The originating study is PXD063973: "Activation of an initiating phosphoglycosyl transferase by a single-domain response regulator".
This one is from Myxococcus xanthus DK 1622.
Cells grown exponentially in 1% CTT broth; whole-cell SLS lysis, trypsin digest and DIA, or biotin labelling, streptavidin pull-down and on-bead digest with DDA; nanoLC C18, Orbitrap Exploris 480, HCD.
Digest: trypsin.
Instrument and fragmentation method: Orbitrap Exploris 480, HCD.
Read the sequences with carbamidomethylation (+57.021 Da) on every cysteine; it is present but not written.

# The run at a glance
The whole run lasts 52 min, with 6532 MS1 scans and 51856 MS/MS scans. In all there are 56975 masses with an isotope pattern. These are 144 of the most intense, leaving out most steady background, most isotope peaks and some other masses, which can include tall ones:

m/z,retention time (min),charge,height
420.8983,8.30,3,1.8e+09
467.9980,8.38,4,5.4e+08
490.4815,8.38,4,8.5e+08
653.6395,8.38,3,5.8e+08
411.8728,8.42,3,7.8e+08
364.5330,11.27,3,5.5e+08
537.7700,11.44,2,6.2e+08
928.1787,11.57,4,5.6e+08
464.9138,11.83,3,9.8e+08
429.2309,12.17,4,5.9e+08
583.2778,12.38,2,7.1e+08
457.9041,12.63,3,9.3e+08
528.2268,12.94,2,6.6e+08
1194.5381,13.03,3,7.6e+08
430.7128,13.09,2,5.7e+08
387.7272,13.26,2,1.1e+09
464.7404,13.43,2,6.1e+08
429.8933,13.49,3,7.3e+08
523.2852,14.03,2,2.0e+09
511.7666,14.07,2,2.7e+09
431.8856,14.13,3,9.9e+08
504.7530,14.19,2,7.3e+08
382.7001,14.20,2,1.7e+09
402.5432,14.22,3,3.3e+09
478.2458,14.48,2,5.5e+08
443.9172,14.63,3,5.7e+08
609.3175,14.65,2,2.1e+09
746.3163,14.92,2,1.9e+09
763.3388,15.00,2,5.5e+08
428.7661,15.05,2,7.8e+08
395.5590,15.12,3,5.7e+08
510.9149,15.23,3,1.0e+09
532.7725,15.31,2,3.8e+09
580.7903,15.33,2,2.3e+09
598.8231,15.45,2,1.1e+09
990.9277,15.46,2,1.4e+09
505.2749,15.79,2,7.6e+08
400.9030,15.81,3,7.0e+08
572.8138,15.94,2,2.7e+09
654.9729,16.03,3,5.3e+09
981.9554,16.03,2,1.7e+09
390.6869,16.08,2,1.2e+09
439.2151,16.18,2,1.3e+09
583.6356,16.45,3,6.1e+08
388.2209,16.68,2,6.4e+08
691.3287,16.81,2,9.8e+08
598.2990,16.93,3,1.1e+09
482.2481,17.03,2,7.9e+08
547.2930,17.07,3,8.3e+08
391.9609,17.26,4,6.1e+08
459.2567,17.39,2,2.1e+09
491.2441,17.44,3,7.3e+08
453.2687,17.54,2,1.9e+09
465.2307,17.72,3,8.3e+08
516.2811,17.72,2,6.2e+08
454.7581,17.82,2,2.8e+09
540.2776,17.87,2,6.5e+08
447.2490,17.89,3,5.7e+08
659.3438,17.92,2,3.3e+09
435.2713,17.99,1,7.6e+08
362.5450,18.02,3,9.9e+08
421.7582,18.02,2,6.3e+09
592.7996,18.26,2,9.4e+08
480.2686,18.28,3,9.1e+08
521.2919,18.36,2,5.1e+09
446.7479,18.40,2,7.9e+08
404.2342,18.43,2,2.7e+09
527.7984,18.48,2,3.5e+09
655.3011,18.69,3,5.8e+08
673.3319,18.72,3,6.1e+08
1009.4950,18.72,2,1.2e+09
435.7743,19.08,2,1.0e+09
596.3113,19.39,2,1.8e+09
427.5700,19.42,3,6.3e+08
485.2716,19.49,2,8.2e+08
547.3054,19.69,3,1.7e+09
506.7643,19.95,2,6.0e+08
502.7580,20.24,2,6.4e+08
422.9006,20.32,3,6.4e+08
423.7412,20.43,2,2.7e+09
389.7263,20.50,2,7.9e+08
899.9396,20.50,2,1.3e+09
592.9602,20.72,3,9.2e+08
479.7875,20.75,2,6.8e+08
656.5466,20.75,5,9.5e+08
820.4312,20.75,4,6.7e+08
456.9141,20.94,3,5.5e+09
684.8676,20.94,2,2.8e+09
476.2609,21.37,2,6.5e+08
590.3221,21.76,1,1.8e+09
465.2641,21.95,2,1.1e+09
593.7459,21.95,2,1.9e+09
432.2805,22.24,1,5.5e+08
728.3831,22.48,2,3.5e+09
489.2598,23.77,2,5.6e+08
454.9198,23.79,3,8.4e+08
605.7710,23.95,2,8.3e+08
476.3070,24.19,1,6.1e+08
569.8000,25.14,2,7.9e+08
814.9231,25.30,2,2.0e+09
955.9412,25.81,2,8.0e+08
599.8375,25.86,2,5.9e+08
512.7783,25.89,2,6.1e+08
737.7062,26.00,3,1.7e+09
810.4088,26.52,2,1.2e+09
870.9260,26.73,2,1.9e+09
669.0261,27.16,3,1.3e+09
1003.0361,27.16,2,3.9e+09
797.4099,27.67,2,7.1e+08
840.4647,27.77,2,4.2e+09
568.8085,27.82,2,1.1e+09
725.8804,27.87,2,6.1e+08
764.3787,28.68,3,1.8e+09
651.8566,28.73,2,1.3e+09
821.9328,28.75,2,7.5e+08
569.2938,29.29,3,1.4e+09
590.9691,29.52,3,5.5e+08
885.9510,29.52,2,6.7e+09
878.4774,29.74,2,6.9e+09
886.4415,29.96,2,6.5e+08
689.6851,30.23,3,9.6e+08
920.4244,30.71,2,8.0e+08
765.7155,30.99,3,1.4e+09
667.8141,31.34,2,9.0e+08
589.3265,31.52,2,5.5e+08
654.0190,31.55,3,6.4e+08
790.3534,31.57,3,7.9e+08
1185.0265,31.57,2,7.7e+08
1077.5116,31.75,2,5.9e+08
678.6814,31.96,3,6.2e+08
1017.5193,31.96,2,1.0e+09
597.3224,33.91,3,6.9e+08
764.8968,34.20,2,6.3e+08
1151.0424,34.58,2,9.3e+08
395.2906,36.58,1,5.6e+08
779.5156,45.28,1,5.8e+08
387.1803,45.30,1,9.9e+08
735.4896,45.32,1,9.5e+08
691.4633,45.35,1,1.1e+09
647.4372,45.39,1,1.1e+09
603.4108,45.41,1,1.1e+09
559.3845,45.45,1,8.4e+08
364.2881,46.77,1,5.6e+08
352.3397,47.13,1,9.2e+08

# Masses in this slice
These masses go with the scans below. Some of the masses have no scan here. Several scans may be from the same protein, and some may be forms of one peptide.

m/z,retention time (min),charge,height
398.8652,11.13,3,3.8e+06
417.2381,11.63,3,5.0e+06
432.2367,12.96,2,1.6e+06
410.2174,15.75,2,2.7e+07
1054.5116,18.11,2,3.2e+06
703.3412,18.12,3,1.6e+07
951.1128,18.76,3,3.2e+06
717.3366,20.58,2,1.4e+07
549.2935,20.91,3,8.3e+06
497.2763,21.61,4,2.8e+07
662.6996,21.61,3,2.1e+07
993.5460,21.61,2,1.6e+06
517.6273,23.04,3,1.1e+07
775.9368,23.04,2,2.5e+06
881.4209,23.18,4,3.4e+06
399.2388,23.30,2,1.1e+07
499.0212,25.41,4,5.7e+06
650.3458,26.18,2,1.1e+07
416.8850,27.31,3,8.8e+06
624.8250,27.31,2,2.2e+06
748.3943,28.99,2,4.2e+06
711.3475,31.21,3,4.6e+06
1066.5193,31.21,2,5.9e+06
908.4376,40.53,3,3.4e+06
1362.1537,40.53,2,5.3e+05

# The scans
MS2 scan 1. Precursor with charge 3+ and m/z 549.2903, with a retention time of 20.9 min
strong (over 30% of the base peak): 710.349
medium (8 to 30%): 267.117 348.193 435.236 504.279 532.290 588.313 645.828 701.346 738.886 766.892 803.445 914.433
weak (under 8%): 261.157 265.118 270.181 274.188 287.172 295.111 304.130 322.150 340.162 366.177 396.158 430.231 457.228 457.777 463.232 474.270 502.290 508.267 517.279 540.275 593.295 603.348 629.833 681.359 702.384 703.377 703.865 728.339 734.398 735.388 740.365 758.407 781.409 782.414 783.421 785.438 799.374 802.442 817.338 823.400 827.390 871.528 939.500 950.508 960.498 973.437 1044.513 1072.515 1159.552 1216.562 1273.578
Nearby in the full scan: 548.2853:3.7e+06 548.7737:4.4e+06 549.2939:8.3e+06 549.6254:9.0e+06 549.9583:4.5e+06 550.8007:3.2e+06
Peak assignments:
y14++	710.349
y12++	588.313
y15++	766.892
y13++	645.828
y14-H2O++	701.346
y4	348.193
y6	504.279
y3	261.157
y5-NH3	430.231
y10++	502.290
y7	603.348
Best candidate: LIEDGDRIMVGVSGGK - 0.99

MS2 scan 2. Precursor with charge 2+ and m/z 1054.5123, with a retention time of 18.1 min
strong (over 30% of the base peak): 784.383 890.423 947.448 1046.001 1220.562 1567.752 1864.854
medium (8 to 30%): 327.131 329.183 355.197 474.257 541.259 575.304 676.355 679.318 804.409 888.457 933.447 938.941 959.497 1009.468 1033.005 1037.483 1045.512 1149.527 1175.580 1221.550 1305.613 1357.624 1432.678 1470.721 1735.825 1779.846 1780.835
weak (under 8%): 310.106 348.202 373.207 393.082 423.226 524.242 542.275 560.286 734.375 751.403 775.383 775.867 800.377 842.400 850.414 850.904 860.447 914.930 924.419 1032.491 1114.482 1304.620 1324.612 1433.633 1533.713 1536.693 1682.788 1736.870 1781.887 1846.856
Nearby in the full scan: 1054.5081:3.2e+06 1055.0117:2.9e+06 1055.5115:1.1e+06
Peak assignments:
y17++	890.423
y15++	784.383
b18	1864.854
y18++	947.448
precursor-NH3++	1046.001
y15	1567.752
y12	1220.562
y13	1357.624
b8	888.457
y11	1149.527
precursor-H2O++	1045.512
b3	329.183
b9	959.497
b5	541.259
y17 isotope	1780.835
y3-H2O	355.197
y9	933.447
y18-NH3++	938.941
y17	1779.846
y4	474.257
y13++	679.318
int. NPD	327.131
y8	804.409
y6	676.355
b17	1735.825
b14	1432.678
y5	575.304
b12 isotope	1305.613
b11	1175.580
y14	1470.721
y16	1682.788
b7	751.403
b12	1304.620
int. PDPL	423.226
b15	1533.713
b18-NH3++	924.419
b18-H2O	1846.856
int. PLH	348.202
y3	373.207
int. PDPLH	560.286
y15-H2O++	775.383
b7-NH3	734.375
y15-NH3++	775.867
b5-NH3	524.242
Best candidate: TLNPDPLHASEEGATTTEPK - 0.99

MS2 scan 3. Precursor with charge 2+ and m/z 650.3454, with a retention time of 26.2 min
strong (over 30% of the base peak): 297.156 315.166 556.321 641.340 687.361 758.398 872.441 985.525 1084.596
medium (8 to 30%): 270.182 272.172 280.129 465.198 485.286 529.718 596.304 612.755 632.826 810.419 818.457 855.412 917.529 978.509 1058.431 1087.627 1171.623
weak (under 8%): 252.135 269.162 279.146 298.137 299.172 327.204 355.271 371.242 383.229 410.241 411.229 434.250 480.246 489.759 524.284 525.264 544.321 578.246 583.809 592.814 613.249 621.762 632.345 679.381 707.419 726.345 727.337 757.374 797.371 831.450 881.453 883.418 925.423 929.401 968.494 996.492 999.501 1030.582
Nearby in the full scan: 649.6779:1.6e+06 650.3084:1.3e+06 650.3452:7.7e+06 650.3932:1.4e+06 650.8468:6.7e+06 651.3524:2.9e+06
Peak assignments:
precursor-H2O++	641.340
y8	872.441
y9	985.525
y7	758.398
y6	687.361
b3-H2O	297.156
y5	556.321
y10	1084.596
b3	315.166
b6-NH3	596.304
y2	272.172
y4	485.286
y8-NH3	855.412
y11	1171.623
b11-H2O++	583.809
b5-H2O	524.284
b3-NH3	298.137
y9-NH3	968.494
b5-NH3	525.264
b4-NH3	411.229
b4-H2O	410.241
y3	371.242
b11++	592.814
int. LNA	299.172
int. VLN	327.204
Best candidate: QSVLNAMANVRP - 0.99

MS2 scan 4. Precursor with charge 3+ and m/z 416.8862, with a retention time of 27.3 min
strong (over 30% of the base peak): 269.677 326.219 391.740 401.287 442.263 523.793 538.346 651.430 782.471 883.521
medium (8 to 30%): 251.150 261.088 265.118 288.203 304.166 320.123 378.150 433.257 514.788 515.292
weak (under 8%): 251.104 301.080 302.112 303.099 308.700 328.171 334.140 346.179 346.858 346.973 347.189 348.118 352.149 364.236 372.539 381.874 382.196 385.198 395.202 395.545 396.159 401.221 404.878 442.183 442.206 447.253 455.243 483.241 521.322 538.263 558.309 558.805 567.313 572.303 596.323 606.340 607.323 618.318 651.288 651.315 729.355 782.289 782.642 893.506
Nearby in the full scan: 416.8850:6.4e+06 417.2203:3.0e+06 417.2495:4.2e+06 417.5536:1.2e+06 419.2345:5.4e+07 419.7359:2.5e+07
Peak assignments:
y4	538.346
y7++	442.263
y5	651.430
y4++	269.677
y6	782.471
y3	401.287
y6++	391.740
y5++	326.219
y8++	523.793
y7	883.521
y2	288.203
int. YT	265.118
y8-H2O++ isotope	515.292
y8-H2O++	514.788
int. LH	251.150
y7-H2O++	433.257
int. YTM-H2O	378.150
y9++	567.313
int. SY	251.104
int. YTM	396.159
y4-NH3	521.322
int. TML	346.179
y9-H2O++	558.309
b3-H2O	348.118
int. SYT	352.149
int. TMLH	483.241
int. LHL	364.236
int. SYT-H2O	334.140
int. TML-H2O	328.171
Best candidate: DSYTMLHLLR - 0.99

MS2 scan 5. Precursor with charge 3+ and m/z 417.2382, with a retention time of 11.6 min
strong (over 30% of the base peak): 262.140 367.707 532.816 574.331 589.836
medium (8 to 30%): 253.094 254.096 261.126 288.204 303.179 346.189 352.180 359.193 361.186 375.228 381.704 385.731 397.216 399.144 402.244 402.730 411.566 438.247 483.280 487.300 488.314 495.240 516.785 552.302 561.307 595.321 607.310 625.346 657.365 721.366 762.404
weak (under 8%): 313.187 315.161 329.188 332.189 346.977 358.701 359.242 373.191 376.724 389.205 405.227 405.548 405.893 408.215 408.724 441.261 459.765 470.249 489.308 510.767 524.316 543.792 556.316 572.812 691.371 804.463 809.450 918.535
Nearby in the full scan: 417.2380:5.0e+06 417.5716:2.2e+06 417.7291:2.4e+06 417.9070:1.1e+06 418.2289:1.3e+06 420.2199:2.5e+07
Peak assignments:
y10++	589.836
y9++	532.816
y2	262.140
precursor-NH3+++	411.566
b7++	381.704
b7	762.404
y3	375.228
y4	488.314
b10++	552.302
b6	625.346
b8++	438.247
y8++	483.280
b4	441.261
y7	809.450
b7-NH3++	373.191
y5++	313.187
y7++	405.227
b10-NH3++	543.792
Best candidate: ANVRPSHLLDK - 0.99

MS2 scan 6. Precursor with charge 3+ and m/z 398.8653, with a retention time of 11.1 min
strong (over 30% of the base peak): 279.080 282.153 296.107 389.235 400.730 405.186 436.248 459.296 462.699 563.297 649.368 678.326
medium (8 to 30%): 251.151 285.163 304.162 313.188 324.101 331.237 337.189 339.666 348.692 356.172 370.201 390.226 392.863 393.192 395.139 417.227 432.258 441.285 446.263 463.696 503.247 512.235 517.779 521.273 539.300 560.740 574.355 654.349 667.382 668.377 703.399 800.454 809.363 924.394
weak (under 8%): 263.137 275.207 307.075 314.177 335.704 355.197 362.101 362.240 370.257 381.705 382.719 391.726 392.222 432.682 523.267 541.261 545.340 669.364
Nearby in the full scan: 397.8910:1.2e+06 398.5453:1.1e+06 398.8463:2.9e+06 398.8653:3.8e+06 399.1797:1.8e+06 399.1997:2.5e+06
Peak assignments:
y7++	400.730
a2	296.107
y8++	436.248
b3	395.139
y7	800.454
y4	446.263
y6	703.399
precursor-H2O+++	392.863
precursor-NH3+++	393.192
b2	324.101
y9++	517.779
y3	331.237
int. PEKDIA	654.349
int. PEK-H2O	337.189
y5	574.355
y7-H2O++	391.726
y7-NH3++	392.222
int. PEK	355.197
b7++	432.682
Best candidate: CYAPEKDIAK - 0.99

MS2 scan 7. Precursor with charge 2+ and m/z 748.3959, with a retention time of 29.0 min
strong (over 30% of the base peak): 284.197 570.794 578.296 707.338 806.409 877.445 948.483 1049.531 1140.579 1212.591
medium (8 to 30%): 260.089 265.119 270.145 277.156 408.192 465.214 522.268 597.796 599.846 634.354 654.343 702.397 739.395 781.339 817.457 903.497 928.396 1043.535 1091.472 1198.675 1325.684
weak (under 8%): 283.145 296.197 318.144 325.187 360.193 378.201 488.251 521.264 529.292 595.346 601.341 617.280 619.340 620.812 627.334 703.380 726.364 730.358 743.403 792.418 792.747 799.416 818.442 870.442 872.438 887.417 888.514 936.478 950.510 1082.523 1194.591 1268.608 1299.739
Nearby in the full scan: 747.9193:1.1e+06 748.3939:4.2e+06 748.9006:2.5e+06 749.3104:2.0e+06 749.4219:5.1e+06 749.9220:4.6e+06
Peak assignments:
y10	1049.531
y9	948.483
y11	1212.591
y8	877.445
b3	284.197
y7	806.409
y6	707.338
y5	578.296
y4	465.214
y12-H2O++	654.343
y12	1325.684
precursor-H2O++	739.395
y3	408.192
int. LY	277.156
y11-H2O++	597.796
int. YT	265.119
y11-H2O	1194.591
b6-H2O	601.341
int. LYT-H2O	360.193
int. LYT	378.201
b6	619.340
Best candidate: GILYTAAVELGCTK - 0.99

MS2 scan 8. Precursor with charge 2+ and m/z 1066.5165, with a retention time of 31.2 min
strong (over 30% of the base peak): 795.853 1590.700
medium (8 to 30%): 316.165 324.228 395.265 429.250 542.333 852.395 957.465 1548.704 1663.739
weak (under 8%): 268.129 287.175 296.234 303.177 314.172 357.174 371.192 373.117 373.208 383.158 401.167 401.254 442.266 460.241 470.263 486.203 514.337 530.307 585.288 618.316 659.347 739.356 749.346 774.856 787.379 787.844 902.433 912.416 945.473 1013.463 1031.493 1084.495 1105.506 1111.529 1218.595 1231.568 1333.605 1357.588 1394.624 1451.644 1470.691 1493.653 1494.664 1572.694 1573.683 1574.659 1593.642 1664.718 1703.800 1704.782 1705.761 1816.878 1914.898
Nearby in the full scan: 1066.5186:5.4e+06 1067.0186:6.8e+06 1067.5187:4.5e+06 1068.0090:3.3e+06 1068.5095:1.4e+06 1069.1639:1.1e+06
Peak assignments:
y13	1590.700
y13++	795.853
b4	429.250
b3	316.165
int. PII	324.228
b5	542.333
y16++	957.465
y14++	852.395
a5	514.337
a4	401.254
y9	1105.506
y8	945.473
y10	1218.595
y11	1333.605
y13-NH3	1573.683
y4	530.307
int. PCD	373.117
y12 isotope	1494.664
int. ENL	357.174
y12	1493.653
y5	659.347
int. IPCD	486.203
y15	1816.878
y2	303.177
y13-H2O	1572.694
Best candidate: AFPIIPCDLCGTQENLQR - 0.99

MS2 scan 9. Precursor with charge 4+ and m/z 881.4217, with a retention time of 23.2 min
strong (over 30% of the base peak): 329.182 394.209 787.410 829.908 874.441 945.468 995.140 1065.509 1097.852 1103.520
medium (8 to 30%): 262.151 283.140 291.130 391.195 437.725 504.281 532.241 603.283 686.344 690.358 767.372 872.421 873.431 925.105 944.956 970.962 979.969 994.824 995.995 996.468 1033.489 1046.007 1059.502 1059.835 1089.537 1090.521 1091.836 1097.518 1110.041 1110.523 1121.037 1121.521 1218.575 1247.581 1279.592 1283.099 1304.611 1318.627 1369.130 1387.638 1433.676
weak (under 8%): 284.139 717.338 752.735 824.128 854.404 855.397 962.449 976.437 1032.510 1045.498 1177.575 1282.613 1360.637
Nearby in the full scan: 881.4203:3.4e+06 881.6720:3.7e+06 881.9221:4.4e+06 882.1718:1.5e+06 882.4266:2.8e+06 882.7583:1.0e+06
Peak assignments:
y6	787.410
y30+++	1065.509
y6++	394.209
y31+++	1103.520
y15++	829.908
y7	874.441
b3	329.182
y8	945.468
y28+++	994.824
y19++	1046.007
y10	1089.537
y17++	944.956
y12	1318.627
y2	262.151
y4	504.281
y5	690.358
y21++	1110.041
y7++	437.725
y13	1433.676
y3	391.195
b15++	767.372
b12	1304.611
y13++	717.338
y24++	1282.613
b20++	1045.498
y9	1032.510
y24+++	855.397
y27+++	962.449
int. PW	284.139
Best candidate: TLNPDPLHASEEGATTTEPKDTQGSASPWLESR - 0.99

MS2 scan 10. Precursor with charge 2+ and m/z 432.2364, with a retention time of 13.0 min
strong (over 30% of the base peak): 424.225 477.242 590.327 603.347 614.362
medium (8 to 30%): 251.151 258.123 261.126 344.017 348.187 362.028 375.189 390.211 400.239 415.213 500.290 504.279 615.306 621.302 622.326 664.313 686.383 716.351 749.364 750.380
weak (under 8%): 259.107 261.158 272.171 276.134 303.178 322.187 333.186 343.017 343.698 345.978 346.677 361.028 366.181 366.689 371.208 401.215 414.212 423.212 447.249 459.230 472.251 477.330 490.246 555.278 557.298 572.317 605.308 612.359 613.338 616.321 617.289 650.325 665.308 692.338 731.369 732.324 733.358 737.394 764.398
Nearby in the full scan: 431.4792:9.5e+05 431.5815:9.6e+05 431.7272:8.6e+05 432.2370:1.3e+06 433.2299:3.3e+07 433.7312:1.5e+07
Relative to scan 1, this peptide measures about 782.39 Da lighter. Recurring here: that scan's y3, y4, y6 and y7.
Peak assignments:
y7	603.347
y8	750.380
y6	504.279
precursor-CH4SO++	400.239
b2	261.126
y4	348.187
y8-CH4SO	686.383
y3	261.158
y5	447.249
y8-H2O++	366.689
y8-NH3	733.358
Best candidate: IM(+15.99)VGVSGGK - 0.99
Likely co-fragmented peptide: QFISGTGR (2+), giving b2 276.134, y3 333.186, y4 390.211, y5 477.242, y6 590.327, y7 737.394

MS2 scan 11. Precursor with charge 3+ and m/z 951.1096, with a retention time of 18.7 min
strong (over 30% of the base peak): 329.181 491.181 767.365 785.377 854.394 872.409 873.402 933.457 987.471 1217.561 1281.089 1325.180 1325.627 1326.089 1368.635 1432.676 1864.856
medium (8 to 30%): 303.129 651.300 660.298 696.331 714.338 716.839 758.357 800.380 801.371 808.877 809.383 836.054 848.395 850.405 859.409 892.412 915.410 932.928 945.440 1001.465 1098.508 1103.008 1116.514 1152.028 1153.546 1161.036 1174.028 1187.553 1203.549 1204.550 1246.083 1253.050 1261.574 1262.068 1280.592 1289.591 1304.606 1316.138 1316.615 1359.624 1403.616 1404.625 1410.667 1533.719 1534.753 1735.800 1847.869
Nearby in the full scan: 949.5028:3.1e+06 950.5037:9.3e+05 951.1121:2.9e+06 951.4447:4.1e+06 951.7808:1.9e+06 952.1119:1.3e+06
Compared with scan 9, this peptide measures about 671.35 Da lighter. Shared peaks include that scan's b3, b12 and b15++.
Peak assignments:
y9-H2O	872.409
b18	1864.856
b27++	1368.635
y10	987.471
b14	1432.676
b15++	767.365
y12	1217.561
b3	329.181
y9-NH3	873.402
b25-NH3++	1281.089
precursor-NH3+++	945.440
y24-H2O++	1204.550
y25++	1262.068
b12	1304.606
y11	1116.514
b15	1533.719
b16-NH3++	809.383
b27-H2O++	1359.624
b14++	716.839
b26-NH3++	1316.615
b15-H2O++	758.357
b21++	1103.008
y11-H2O	1098.508
b25-H2O++	1280.592
b25++	1289.591
b24++	1246.083
b16-H2O++	808.877
int. GSAS	303.129
y25-H2O++	1253.050
b17	1735.800
b17-H2O++	859.409
y13-NH3++	651.300
b18++	932.928
b22++	1153.546
Best candidate: TLNPDPLHASEEGATTTEPKDTQGSASP - 0.90

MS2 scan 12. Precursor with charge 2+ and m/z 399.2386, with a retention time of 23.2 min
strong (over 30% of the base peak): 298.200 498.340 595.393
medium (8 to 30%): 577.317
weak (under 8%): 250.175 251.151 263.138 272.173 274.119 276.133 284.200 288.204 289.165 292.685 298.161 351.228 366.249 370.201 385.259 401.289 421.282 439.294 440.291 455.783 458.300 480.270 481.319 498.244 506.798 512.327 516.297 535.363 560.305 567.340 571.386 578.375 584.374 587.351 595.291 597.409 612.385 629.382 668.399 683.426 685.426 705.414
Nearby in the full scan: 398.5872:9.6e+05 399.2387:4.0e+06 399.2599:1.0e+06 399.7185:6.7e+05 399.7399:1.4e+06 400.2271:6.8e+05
Peak assignments:
y5++	298.200
y5	595.393
y4	498.340
y3	401.289
y2	288.204
y4-NH3	481.319
int. PPLL	421.282
Best candidate: AMPPLLR - 0.90

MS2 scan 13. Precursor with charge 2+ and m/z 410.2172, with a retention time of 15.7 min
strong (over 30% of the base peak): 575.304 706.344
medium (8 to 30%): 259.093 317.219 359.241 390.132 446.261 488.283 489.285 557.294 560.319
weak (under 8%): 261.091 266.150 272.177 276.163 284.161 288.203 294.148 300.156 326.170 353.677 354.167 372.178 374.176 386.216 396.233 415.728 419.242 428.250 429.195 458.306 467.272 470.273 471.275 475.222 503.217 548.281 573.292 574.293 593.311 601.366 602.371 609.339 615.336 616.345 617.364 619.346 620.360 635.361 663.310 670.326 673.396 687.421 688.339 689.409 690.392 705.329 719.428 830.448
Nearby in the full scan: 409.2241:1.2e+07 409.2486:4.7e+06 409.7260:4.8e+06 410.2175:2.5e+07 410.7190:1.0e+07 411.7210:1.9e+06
Peak assignments:
y5	575.304
y6	706.344
y3	317.219
y5-H2O	557.294
y4	446.261
int. MEE	390.132
int. EE	259.093
y4-H2O	428.250
int. ME	261.091
b4	503.217
int. EEL-H2O	354.167
y6++	353.677
y6-H2O	688.339
int. EEL	372.178
b3	374.176
a4	475.222
int. EELG	429.195
int. ELG	300.156
Best candidate: LMEELGK - 0.95

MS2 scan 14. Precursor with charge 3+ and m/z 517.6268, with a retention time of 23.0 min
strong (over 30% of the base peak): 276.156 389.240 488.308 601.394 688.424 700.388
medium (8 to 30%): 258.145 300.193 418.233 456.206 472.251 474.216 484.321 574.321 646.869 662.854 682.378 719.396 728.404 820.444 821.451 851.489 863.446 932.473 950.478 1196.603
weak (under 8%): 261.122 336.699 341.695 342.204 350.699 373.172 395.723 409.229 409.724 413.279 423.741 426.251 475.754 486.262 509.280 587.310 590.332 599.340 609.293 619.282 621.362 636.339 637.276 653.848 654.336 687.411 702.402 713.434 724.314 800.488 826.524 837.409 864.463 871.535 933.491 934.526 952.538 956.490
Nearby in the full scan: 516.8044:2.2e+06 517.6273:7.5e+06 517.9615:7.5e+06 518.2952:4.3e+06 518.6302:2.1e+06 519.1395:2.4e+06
Peak assignments:
y6	688.424
y4	488.308
y3	389.240
b6	700.388
y5	601.394
y2	276.156
y2-H2O	258.145
int. SIV	300.193
y11++	662.854
b6-H2O	682.378
y7	851.489
y12++	719.396
b8	950.478
b8-H2O	932.473
y10	1196.603
b7	863.446
y8-H2O	934.526
b5	599.340
y11-NH3++	654.336
y11-H2O++	653.848
int. KED	373.172
int. VLE	342.204
y7++	426.251
int. SIVL	413.279
b6-H2O++	341.695
y8	952.538
b6++	350.699
Best candidate: LLKEDTYSIVLEK - 0.99

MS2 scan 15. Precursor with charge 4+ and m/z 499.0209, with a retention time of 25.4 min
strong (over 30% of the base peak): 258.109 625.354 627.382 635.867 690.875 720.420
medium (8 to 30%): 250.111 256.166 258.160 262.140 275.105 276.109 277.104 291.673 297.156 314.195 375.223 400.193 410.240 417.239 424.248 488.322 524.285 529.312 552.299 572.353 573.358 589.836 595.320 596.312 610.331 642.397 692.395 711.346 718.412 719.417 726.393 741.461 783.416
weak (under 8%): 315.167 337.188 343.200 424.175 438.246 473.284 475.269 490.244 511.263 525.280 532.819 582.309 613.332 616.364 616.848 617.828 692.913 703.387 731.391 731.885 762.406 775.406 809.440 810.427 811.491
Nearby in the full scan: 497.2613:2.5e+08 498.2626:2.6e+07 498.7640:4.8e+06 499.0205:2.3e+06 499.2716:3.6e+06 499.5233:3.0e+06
Compared with scan 5, this peptide measures about 743.36 Da heavier. Shared peaks include scan 5's y2, y3, y9++ and y10++.
Peak assignments:
y11++	625.354
y12++	690.875
y13++	726.393
y10++	589.836
b6-H2O	595.320
y2	262.140
y14++	783.416
b5-H2O	524.285
y3	375.223
b3-H2O	297.156
y11+++	417.239
b4-H2O	410.240
b3	315.167
y9++	532.819
b6	613.332
Best candidate: QSVLNAMANVRPSHLLDK - 0.99
Likely co-fragmented peptide: GVVVLGISPR (2+), giving b3 256.166, y5 529.312, y6 642.397, y7 741.461

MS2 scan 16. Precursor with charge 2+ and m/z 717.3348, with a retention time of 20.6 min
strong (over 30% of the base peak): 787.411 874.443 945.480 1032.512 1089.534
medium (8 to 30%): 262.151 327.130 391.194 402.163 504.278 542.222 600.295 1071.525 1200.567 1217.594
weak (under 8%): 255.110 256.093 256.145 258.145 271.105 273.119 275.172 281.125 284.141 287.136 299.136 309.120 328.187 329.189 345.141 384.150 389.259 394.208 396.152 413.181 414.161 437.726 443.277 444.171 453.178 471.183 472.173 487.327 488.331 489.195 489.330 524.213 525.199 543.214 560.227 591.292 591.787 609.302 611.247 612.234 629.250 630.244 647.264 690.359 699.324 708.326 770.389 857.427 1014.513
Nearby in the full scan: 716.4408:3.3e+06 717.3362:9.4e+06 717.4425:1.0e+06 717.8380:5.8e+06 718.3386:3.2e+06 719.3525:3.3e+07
Against scan 9, the neutral mass is about 2089.00 Da lighter. The peaks in common include scan 9's y5, y6, y6++, y7, y7++, y8, y9 and y10.
Peak assignments:
y10	1089.534
y6	787.411
y7	874.443
y8	945.480
y9	1032.512
y11-H2O++	600.295
y2	262.151
b3-H2O	327.130
y3	391.194
b4	402.163
y4	504.278
y11	1217.594
y10-H2O	1071.525
b6-H2O	542.222
y11-NH3	1200.567
y6++	394.208
b7-H2O	629.250
b5-H2O	471.183
y5	690.359
y11++	609.302
b3	345.141
b7	647.264
b5	489.195
precursor-H2O++	708.326
b4-H2O	384.150
int. QGS	273.119
b6	560.227
b7-NH3	630.244
int. PW-CO	256.145
y7++	437.726
int. QGS-H2O	255.110
b5-NH3	472.173
y6-NH3	770.389
int. TQG	287.136
int. PW	284.141
Best candidate: DTQGSASPWLESR - 0.99

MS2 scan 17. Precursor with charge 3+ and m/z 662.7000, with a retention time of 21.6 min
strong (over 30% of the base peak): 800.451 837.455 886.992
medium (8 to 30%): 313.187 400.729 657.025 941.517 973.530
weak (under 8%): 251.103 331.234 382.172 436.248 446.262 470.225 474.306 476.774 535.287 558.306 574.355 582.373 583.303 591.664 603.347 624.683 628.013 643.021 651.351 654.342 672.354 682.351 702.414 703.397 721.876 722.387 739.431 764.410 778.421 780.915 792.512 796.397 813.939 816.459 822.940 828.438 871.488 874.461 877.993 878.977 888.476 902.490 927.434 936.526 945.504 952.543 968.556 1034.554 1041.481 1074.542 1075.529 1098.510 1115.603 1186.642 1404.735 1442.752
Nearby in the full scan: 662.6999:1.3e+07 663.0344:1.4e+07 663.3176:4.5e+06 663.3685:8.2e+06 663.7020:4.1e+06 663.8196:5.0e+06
Against scan 6, this peptide measures about 791.50 Da heavier. The peaks in common include scan 6's y3, y4, y5, y6, y7, y7++ and y8++. Shifted by that mass, divided by the ion's charge: scan 6's b2 to 1115.603 (b9 here), b3 to 1186.642 (b10 here), b7++ to 828.438 (b14++ here).
Peak assignments:
y15++	886.992
y7	800.451
y14++	837.455
y7++	400.729
b3	313.187
precursor-NH3+++	657.025
y11++	654.342
y13++	780.915
b10	1186.642
y8	871.488
y3	331.234
b8	952.543
b14++	828.438
y9	1034.554
y16+++	624.683
y15-H2O++	877.993
b9	1115.603
b8++	476.774
y4	446.262
y16++	936.526
y5	574.355
y8++	436.248
y6	703.397
y15+++	591.664
b9++	558.306
int. PEKD	470.225
b5	582.373
b7	792.512
Best candidate: NVVIRPLCYAPEKDIAK - 0.99
Likely co-fragmented peptide: GGLGNMNFATSTR (2+), giving y5 535.287, y6 682.351, y7 796.397, y8 927.434, y9 1041.481

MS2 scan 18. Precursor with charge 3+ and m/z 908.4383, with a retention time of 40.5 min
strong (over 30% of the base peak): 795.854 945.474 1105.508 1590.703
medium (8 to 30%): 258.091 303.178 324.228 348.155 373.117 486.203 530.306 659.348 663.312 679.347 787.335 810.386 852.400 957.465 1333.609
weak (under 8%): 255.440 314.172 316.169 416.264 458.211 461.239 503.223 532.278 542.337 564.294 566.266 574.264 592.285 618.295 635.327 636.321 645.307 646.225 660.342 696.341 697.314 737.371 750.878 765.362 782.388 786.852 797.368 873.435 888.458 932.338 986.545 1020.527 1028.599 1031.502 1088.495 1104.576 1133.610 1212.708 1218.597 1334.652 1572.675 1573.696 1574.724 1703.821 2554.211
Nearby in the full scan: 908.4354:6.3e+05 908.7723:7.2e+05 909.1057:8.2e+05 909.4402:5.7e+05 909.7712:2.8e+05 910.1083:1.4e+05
Against scan 8, this peptide measures about 591.27 Da heavier. Shared peaks include that scan's y8, y9, y10, y11, y13, y13++, y14++ and y16++. Shifted by that mass: scan 8's b4 to 1020.527 (b9 here), b5 to 1133.610 (b10 here).
Peak assignments:
y13++	795.854
y13	1590.703
y9	1105.508
y8	945.474
b7	810.386
y16++	957.465
b6	663.312
y13-NH3++	787.335
int. PCD	373.117
y11	1333.609
y14++	852.400
int. IPCD	486.203
y5	659.348
int. PII	324.228
int. PC	258.091
b3	348.155
y2	303.178
y4	530.306
y13-H2O++	786.852
y10	1218.597
b4	461.239
a6	635.327
b9	1020.527
a7	782.388
y7	888.458
b10	1133.610
b5	592.285
y13-NH3	1573.696
int. PIIPCD	696.341
y3	416.264
b5-H2O	574.264
y13-H2O	1572.675
int. AEL	314.172
int. LMA	316.169
y9-NH3	1088.495
b6-H2O	645.307
Best candidate: FAELMAFPIIPCDLCGTQENLQR - 0.99

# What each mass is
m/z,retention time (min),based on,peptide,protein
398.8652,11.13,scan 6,CYAPEKDIAK,ttcA
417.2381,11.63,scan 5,ANVRPSHLLDK,ttcA
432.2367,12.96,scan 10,IM(+15.99)VGVSGGK,ttcA
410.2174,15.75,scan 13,LMEELGK,ttcA
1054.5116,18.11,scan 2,TLNPDPLHASEEGATTTEPK,ttcA
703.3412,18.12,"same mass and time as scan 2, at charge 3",TLNPDPLHASEEGATTTEPK,ttcA
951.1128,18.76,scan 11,TLNPDPLHASEEGATTTEPKDTQGSASP,ttcA
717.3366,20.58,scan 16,DTQGSASPWLESR,ttcA
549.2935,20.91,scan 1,LIEDGDRIMVGVSGGK,ttcA
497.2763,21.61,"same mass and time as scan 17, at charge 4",NVVIRPLCYAPEKDIAK,ttcA
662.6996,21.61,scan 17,NVVIRPLCYAPEKDIAK,ttcA
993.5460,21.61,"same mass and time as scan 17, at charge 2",NVVIRPLCYAPEKDIAK,ttcA
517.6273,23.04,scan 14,LLKEDTYSIVLEK,ttcA
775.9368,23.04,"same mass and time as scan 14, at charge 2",LLKEDTYSIVLEK,ttcA
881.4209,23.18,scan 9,TLNPDPLHASEEGATTTEPKDTQGSASPWLESR,ttcA
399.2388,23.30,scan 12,AMPPLLR,ttcA
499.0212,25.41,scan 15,QSVLNAMANVRPSHLLDK,ttcA
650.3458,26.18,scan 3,QSVLNAMANVRP,ttcA
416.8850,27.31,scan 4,DSYTMLHLLR,ttcA
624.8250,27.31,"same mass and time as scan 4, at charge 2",DSYTMLHLLR,ttcA
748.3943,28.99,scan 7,GILYTAAVELGCTK,ttcA
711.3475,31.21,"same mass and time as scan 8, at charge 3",AFPIIPCDLCGTQENLQR,ttcA
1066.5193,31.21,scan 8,AFPIIPCDLCGTQENLQR,ttcA
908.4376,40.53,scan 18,FAELMAFPIIPCDLCGTQENLQR,ttcA
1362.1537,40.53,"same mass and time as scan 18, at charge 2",FAELMAFPIIPCDLCGTQENLQR,ttcA

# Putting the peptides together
- Scans 1, 2, 3, 4, 5, 6, 7, 8, 9, 10, 11, 12, 13, 14, 15, 16, 17 and 18: 18 peptides of tRNA-cytidine(32) 2-sulfurtransferase (ttcA, Q1CZQ8). These scans cover residues 28-53, 95-107, 124-137, 163-169, 175-214, 220-226 and 233-283 of its 284 residues.